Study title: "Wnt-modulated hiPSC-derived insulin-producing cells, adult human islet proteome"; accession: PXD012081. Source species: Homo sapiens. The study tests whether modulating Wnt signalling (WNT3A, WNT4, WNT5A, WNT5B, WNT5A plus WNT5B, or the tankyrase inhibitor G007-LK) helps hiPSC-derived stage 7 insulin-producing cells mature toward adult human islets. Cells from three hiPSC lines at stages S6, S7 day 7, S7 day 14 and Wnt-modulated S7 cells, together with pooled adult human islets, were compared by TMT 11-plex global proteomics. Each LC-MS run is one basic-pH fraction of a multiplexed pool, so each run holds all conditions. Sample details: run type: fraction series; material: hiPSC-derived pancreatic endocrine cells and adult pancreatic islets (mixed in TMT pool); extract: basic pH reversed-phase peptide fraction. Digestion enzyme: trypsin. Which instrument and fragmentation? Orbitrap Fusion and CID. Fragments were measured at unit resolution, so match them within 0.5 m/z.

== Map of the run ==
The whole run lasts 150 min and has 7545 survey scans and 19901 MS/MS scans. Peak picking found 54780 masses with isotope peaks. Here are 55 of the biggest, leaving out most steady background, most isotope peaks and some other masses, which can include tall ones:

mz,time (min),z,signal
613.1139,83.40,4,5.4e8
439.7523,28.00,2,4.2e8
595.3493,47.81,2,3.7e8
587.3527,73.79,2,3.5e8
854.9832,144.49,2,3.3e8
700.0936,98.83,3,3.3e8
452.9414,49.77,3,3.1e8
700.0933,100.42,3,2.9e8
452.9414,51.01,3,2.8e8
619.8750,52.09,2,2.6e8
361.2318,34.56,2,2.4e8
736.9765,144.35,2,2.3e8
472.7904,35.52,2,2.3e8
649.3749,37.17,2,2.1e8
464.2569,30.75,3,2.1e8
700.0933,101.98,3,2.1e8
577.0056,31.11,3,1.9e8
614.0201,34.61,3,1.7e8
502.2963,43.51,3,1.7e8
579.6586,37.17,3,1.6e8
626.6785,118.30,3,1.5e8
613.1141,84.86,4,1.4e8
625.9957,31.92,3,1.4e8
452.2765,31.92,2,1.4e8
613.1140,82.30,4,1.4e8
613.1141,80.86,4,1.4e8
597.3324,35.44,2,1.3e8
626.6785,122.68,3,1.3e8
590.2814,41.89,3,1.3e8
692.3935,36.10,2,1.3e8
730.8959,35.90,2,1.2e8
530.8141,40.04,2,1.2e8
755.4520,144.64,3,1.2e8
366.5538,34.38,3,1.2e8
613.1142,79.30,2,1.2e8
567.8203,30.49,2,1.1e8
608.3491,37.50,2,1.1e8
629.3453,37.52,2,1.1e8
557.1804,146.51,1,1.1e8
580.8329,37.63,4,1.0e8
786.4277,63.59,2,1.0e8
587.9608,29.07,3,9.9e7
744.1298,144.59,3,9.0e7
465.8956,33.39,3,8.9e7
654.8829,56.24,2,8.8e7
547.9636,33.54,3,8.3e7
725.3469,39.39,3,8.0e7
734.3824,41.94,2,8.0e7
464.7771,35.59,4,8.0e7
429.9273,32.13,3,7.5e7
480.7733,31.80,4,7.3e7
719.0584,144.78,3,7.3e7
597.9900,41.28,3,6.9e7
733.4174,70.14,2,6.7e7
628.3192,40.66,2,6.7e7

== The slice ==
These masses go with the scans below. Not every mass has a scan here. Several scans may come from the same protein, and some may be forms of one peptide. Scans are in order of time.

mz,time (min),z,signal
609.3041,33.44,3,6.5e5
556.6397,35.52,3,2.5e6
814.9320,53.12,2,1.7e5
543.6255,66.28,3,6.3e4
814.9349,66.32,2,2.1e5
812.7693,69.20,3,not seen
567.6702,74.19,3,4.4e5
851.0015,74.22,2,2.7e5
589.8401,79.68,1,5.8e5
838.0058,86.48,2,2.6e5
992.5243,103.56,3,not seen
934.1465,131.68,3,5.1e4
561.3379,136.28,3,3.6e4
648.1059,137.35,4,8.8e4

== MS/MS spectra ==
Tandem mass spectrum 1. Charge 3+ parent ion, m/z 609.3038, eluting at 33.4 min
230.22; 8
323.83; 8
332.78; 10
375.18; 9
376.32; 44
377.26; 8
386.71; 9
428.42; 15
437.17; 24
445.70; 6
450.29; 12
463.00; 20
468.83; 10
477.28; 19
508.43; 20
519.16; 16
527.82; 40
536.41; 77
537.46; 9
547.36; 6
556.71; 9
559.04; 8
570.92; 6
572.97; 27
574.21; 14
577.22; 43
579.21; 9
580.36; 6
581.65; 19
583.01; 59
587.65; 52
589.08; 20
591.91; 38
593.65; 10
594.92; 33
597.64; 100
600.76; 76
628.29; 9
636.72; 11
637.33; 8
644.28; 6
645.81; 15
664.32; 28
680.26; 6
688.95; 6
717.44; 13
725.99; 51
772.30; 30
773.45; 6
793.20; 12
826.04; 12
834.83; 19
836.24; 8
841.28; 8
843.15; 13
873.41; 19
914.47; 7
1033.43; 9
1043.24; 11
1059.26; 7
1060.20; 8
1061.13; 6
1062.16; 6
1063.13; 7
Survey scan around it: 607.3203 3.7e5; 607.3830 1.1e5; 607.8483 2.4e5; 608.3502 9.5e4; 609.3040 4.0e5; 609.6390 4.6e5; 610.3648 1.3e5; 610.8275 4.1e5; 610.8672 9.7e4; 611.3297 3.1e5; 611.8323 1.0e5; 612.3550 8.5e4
Assignments: y3++ 332.78, y1+ 376.32, y1+ iso1 377.26, b5++ 386.71, b6-H2O++ 428.42, b6++ 437.17, b2+ 450.29, y5++ 477.28, b7-H2O++ 508.43, y6++ 527.82, y2+ 536.41, y2+ iso1 537.46, b3+ 547.36, b8-H2O++ 572.97, b8++ 581.65, y7++ 591.91, b9-H2O++ 636.72, b4+ 644.28, b9++ 645.81, y3+ 664.32, y9++ 688.95, y10++ 717.44, b10++ 725.99, b5+ 772.30, b5+ iso1 773.45, y4+ 793.20, b6+ 873.41, b7+ 1033.43
What it could be:
- [TMT6plex]-YGPPQTC[Carbamidomethyl]EQC[Carbamidomethyl]K[TMT6plex] [confident]
Protein: Protein FAM76B (FAM76B, Q5HYJ3)

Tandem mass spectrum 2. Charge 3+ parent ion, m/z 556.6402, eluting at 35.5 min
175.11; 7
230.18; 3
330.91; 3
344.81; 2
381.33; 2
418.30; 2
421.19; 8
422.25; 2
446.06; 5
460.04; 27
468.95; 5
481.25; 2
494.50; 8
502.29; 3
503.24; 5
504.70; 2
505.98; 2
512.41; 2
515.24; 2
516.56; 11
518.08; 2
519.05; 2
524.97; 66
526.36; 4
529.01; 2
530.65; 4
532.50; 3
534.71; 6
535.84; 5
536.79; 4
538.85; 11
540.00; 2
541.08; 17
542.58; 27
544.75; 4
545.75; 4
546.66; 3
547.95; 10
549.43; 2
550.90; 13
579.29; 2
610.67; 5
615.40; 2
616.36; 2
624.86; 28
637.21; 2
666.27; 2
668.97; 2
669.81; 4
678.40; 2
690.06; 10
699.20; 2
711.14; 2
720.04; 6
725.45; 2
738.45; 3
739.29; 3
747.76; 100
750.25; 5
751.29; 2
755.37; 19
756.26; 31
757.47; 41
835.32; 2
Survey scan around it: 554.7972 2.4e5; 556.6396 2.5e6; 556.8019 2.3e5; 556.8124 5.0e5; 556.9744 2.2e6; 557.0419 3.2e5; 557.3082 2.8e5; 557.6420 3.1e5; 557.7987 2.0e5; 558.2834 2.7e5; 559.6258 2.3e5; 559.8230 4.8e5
Assignments: y1+ 175.11, y3+ 421.19, y3+ iso1 422.25, b4++ 460.04, b5++ 516.56, b7++ 624.86, y5+ 637.21, b8++ 690.06, b9++ 747.76, y6+ 750.25, y6+ iso1 751.29
What it could be:
- [TMT6plex]-TK[TMT6plex]TEISEMN[Deamidated]R [probable]
Protein: Keratin, type II cytoskeletal 8 (KRT8, P05787) (or a close relative)

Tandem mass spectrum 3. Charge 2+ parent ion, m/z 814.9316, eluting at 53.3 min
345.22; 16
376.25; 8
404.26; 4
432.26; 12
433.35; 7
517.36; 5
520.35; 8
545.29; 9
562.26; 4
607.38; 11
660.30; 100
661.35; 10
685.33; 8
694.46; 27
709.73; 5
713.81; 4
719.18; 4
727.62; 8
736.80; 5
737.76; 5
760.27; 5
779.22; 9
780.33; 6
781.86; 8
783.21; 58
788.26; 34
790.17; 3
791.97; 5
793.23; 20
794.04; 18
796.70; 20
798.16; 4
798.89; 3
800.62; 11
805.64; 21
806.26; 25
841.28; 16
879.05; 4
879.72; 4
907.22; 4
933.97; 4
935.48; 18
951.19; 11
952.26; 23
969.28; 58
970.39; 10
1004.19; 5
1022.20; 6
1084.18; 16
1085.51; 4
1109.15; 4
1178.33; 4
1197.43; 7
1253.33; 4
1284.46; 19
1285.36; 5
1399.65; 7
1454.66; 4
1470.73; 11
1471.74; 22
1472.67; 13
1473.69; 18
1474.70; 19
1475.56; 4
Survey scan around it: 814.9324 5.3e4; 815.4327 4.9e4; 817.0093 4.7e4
Assignments: b1+ 345.22, y1+ 376.25, a2+ 404.26, b2+ 432.26, a3+ 517.36, y3+ 520.35, b3+ 545.29, y4+ 607.38, b4+ 660.30, b4+ iso1 661.35, y5+ 694.46, a5+ 760.27, b5+ 788.26, prec-H2O++ 805.64, y6+ 841.28, b6+ 935.48, y7+ 969.28, y7+ iso1 970.39, y9+ 1197.43, y10+ 1284.46, y10+ iso1 1285.36
What it could be:
- [TMT6plex]-DSLDQFSSSGK[TMT6plex] [confident]
Protein: Pleckstrin homology domain-containing family H member 3 (PLEKHH3, Q7Z736)

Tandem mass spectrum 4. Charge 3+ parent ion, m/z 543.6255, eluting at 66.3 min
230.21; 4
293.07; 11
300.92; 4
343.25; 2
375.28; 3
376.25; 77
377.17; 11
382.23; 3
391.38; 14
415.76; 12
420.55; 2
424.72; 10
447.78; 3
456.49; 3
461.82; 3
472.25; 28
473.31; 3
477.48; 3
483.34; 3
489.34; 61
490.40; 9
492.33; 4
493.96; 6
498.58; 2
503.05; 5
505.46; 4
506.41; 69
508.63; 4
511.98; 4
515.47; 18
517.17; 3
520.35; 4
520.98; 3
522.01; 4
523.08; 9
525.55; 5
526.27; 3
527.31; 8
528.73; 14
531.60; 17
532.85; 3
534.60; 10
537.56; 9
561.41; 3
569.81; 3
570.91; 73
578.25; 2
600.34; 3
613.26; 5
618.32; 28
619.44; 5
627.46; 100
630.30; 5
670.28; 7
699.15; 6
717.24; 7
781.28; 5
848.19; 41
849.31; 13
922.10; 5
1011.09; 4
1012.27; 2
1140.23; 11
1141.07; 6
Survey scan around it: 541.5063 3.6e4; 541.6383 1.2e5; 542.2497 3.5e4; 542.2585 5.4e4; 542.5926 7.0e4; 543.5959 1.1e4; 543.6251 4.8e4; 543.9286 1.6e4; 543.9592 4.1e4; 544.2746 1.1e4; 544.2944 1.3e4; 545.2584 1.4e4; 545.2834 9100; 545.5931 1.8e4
Assignments: y1+ 376.25, y1+ iso1 377.17, y4++ 391.38, b6-H2O++ 415.76, b6++ 424.72, y2-NH3+ 472.25, y2+ 489.34, y2+ iso1 490.40, b7++ 506.41, prec-H2O+++ 537.56, b8++ 570.91, y3+ 618.32, y3+ iso1 619.44, b9++ 627.46, b4+ 630.30, b5+ 717.24, y4+ 781.28, b6+ 848.19, b6+ iso1 849.31, b8+ 1140.23, b8+ iso1 1141.07
What it could be:
- [TMT6plex]-AEAESMYQ[Deamidated]IK[TMT6plex] [confident]
Protein: Keratin, type II cytoskeletal 8 (KRT8, P05787) (or a close relative)

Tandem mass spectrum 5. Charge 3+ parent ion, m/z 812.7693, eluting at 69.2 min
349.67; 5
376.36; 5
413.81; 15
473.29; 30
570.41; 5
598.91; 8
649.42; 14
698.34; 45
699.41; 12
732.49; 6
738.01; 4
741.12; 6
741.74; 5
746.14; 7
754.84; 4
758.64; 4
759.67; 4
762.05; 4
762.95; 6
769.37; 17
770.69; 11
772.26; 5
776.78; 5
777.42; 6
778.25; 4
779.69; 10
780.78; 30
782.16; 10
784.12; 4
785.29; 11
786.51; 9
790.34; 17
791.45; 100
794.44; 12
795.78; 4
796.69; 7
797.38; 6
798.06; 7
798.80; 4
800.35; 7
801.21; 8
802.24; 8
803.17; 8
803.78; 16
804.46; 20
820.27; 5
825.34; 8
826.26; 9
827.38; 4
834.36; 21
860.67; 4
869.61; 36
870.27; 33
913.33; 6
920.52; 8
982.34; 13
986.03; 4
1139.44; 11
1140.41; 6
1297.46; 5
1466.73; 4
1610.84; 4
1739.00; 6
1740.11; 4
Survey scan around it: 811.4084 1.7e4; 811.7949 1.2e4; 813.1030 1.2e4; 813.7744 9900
Assignments: y4++ 349.67, y1+ 376.36, b5++ 413.81, y2+ 473.29, y8++ 570.41, b9++ 598.91, b10++ 649.42, y4+ 698.34, y4+ iso1 699.41, y5+ 769.37, b13-H2O++ 825.34, b5+ 826.26, b5+ iso1 827.38, b13++ 834.36, b14++ 869.61, b6+ 913.33, b16++ 982.34, y8+ 1139.44, y8+ iso1 1140.41, b10+ 1297.46, y13+ 1610.84
What it could be:
- [TMT6plex]-RPEVDSPGETPSWAPQPK[TMT6plex] [confident]
Protein: Uncharacterized protein KIAA1671 (KIAA1671, Q9BY89)

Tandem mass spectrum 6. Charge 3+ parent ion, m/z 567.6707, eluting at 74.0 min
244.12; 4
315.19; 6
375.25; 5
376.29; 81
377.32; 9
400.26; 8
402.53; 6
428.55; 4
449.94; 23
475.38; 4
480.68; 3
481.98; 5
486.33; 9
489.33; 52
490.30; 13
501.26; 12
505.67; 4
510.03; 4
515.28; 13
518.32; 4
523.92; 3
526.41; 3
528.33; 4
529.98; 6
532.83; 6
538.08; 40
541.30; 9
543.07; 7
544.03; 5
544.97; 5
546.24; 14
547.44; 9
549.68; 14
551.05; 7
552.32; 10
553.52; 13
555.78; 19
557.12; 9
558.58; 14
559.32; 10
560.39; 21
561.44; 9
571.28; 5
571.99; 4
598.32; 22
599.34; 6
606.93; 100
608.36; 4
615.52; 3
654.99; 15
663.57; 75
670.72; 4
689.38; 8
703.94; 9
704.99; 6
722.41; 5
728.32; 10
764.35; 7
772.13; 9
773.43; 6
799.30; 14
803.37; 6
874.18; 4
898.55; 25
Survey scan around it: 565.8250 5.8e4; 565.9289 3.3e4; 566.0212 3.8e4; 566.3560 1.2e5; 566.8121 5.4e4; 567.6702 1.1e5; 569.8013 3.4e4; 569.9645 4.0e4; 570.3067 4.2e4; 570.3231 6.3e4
Assignments: y1+ 376.29, y1+ iso1 377.32, b5++ 400.26, b6++ 449.94, b2+ 486.33, y2+ 489.33, y2+ iso1 490.30, y8++ 552.32, y3+ 560.39, y3+ iso1 561.44, b9++ 606.93, y9++ 608.36, b10++ 663.57, y4+ 689.38, b4+ 728.32, b5+ 799.30, y5+ 803.37, b6+ 898.55
What it could be:
- [TMT6plex]-QQLEAVNEAIK[TMT6plex] [confident]
Protein: Structural maintenance of chromosomes protein 2 (SMC2, O95347)

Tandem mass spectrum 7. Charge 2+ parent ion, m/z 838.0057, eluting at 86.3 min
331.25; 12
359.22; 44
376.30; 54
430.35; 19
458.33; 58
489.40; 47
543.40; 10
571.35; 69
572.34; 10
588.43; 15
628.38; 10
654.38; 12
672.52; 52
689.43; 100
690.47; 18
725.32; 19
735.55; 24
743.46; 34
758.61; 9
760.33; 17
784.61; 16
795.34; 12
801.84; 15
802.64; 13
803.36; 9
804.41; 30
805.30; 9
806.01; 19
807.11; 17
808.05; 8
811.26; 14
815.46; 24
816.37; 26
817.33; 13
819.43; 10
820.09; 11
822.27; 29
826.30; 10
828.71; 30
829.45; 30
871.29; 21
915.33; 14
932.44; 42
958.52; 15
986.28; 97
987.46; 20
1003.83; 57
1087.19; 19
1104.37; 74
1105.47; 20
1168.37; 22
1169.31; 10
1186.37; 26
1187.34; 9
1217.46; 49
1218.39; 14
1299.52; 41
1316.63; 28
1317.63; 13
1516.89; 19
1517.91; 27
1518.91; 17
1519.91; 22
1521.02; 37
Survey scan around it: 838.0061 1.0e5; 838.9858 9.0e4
Assignments: a1+ 331.25, b1+ 359.22, y1+ 376.30, a2+ 430.35, b2+ 458.33, y2+ 489.40, a3+ 543.40, b3+ 571.35, b3+ iso1 572.34, y3+ 588.43, b4-H2O+ 654.38, b4+ 672.52, y4+ 689.43, y4+ iso1 690.47, b5-H2O+ 725.32, b5+ 743.46, y5+ 804.41, y5+ iso1 805.30, prec-H2O++ 828.71, b6+ 871.29, y6+ 932.44, b7+ 986.28, b7+ iso1 987.46, y7+ 1003.83, y8+ 1104.37, y8+ iso1 1105.47, y9+ 1217.46, y9+ iso1 1218.39, b10+ 1299.52, y10+ 1316.63, y10+ iso1 1317.63
What it could be:
- [TMT6plex]-EVITAQDTVIK[TMT6plex] [confident]
Protein: Structural maintenance of chromosomes protein 2 (SMC2, O95347)

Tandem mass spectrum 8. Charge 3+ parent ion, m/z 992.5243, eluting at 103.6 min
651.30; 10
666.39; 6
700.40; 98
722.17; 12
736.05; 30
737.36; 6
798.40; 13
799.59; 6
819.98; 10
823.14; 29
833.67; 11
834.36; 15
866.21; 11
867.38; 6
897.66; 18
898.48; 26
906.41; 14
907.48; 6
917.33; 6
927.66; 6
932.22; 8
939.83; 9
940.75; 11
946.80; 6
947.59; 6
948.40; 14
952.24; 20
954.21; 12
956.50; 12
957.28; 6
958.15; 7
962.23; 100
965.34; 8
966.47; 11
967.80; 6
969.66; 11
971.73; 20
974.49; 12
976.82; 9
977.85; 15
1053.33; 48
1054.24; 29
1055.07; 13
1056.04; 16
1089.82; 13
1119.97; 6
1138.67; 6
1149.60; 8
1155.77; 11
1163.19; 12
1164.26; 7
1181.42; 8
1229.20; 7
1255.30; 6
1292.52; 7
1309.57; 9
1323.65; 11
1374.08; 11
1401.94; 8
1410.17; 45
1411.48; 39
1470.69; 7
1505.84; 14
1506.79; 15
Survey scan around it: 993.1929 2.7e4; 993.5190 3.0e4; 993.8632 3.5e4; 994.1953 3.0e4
Assignments: y4+ 651.30, b4+ 666.39, b9++ 736.05, b5+ 737.36, y5+ 798.40, y5+ iso1 799.59, y18+++ 819.98, b11++ 834.36, y13++ 932.22, y7+ 956.50, b13++ 962.23, y8+ 1053.33, y15++ 1056.04, b16++ 1089.82, y16++ 1119.97, y17++ 1155.77, b17++ 1163.19, y9+ 1181.42, y18++ 1229.20, y10+ 1309.57, y20++ 1323.65, b9+ 1470.69, y12+ 1505.84, y12+ iso1 1506.79
What it could be:
- [TMT6plex]-TTSFAESC[Carbamidomethyl]K[TMT6plex]PVQQPSAFGSMK[TMT6plex] [confident]
Protein: Glycogen synthase kinase-3 beta (GSK3B, P49841)

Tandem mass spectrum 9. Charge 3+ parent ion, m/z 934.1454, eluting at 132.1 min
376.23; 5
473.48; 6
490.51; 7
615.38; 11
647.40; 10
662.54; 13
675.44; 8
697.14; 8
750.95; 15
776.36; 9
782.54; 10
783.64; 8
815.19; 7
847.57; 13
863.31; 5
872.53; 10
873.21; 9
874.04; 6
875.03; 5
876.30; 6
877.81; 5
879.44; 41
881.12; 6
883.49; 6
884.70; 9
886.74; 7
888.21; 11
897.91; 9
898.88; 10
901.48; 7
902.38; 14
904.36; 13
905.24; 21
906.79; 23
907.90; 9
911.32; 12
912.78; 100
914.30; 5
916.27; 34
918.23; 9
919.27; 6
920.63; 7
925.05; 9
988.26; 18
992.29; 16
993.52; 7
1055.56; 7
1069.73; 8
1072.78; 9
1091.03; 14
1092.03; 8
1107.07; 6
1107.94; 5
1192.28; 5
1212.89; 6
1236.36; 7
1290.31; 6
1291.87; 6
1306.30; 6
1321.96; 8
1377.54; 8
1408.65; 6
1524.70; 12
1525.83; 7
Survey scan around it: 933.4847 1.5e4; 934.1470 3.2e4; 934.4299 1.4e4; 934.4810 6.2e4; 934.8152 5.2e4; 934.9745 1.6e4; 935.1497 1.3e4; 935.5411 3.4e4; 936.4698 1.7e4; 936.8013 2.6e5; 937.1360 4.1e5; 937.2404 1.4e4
Assignments: y1+ 376.23, b6++ 647.40, b9++ 782.54, b10++ 847.57, y6-NH3+ 888.21, y6+ 905.24, y7+ 992.29, y9+ 1236.36, y11+ 1408.65
What it could be:
- [TMT6plex]-M[Oxidation]K[TMT6plex]PWFEVGDEN[Deamidated]SGWSAQK[TMT6plex] [unlikely]
- [TMT6plex]-M[Oxidation]K[TMT6plex]PWFEVGDENSGWSAQ[Deamidated]K[TMT6plex] [unlikely]
- [TMT6plex]-MK[TMT6plex]P[Oxidation]WFEVGDEN[Deamidated]SGWSAQK[TMT6plex] [unlikely]
Protein: General vesicular transport factor p115 (USO1, O60763), if the peptide is right

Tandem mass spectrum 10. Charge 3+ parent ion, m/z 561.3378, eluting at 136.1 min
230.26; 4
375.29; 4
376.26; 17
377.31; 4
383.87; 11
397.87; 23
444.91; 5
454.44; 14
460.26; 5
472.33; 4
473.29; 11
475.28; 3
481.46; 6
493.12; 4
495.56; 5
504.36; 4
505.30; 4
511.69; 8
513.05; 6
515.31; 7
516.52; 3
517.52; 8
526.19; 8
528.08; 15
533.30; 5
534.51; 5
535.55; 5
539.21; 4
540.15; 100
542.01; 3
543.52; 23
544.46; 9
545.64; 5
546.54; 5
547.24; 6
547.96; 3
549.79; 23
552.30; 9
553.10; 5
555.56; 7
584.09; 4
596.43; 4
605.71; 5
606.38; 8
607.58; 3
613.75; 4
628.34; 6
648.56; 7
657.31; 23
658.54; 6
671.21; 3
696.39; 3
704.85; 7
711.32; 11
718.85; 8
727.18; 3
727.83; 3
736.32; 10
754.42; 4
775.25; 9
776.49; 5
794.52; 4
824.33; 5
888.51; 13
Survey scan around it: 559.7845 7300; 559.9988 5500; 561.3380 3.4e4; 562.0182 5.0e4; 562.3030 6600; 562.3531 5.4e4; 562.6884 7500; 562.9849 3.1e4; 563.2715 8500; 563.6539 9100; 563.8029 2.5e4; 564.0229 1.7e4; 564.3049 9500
Assignments: b5++ 397.87, b6++ 454.44, y4+ 515.31, b3-H2O+ 526.19, b7++ 528.08, y5+ 628.34, b4+ 657.31, y6+ 775.25, b5+ 794.52, y7+ 888.51
What it could be:
- [TMT6plex]-VTNLHLM[Oxidation]LQLVR [confident]
Protein: General vesicular transport factor p115 (USO1, O60763)

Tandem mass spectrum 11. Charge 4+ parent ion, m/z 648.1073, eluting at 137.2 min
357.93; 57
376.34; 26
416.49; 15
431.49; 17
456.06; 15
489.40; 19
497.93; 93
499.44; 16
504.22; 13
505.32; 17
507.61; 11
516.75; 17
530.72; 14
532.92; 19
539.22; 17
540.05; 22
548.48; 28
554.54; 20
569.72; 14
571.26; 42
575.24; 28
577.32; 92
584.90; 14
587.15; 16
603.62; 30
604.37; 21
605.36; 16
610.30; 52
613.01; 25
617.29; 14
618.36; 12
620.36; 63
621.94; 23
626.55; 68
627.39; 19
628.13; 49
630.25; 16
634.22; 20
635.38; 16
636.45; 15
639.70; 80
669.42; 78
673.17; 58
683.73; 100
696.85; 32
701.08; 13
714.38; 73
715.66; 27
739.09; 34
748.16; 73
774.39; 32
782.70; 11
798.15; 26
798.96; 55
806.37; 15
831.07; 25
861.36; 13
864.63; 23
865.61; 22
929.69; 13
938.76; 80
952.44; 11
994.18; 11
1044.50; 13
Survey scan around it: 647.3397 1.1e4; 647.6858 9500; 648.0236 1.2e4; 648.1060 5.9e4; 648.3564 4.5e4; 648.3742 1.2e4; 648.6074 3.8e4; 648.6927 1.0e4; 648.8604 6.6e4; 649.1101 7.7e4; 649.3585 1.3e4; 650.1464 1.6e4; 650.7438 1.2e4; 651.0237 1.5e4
Assignments: y4++ 357.93, y1+ 376.34, y5++ 431.49, y2+ 489.40, b7++ 548.48, b8++ 613.01, y3+ 617.29, b3+ 620.36, y7++ 683.73, y4+ 714.38, y8++ 748.16, y9++ 798.96, b11++ 938.76
What it could be:
- [TMT6plex]-EM[Oxidation]NPNYTEFK[TMT6plex]FPQIK[TMT6plex] [confident]
Protein: Glycogen synthase kinase-3 beta (GSK3B, P49841) (or a close relative)

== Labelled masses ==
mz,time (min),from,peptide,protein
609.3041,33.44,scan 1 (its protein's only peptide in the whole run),[TMT6plex]-YGPPQTC[Carbamidomethyl]EQC[Carbamidomethyl]K[TMT6plex],FAM76B (rests on one peptide)
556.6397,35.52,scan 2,[TMT6plex]-TK[TMT6plex]TEISEMN[Deamidated]R,KRT8 (or a close relative)
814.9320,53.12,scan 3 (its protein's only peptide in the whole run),[TMT6plex]-DSLDQFSSSGK[TMT6plex],PLEKHH3 (rests on one peptide)
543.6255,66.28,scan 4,[TMT6plex]-AEAESMYQ[Deamidated]IK[TMT6plex],KRT8 (or a close relative)
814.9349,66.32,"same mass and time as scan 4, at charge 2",[TMT6plex]-AEAESMYQ[Deamidated]IK[TMT6plex],KRT8 (or a close relative)
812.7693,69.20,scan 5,[TMT6plex]-RPEVDSPGETPSWAPQPK[TMT6plex],KIAA1671
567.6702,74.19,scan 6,[TMT6plex]-QQLEAVNEAIK[TMT6plex],SMC2
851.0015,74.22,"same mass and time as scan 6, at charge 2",[TMT6plex]-QQLEAVNEAIK[TMT6plex],SMC2
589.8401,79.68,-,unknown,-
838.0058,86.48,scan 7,[TMT6plex]-EVITAQDTVIK[TMT6plex],SMC2
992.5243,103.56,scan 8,[TMT6plex]-TTSFAESC[Carbamidomethyl]K[TMT6plex]PVQQPSAFGSMK[TMT6plex],GSK3B
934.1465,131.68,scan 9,[TMT6plex]-M[Oxidation]K[TMT6plex]PWFEVGDEN[Deamidated]SGWSAQK[TMT6plex] (only a guess),"USO1, if the peptide is right"
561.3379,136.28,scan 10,[TMT6plex]-VTNLHLM[Oxidation]LQLVR,USO1
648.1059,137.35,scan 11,[TMT6plex]-EM[Oxidation]NPNYTEFK[TMT6plex]FPQIK[TMT6plex],GSK3B (or a close relative)

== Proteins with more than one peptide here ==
- Scans 2 and 4: 2 peptides of Keratin, type II cytoskeletal 8 (KRT8, P05787). These scans cover residues 276-285 and 303-312 of its 483 residues.
- Scans 6 and 7: 2 peptides of Structural maintenance of chromosomes protein 2 (SMC2, O95347). These scans cover residues 838-848 and 880-890 of its 1197 residues.
- Scans 8 and 11: 2 peptides of Glycogen synthase kinase-3 beta (GSK3B, P49841). These scans cover residues 7-27 and 283-297 of its 420 residues. 1 of the peptides could also come from a close relative.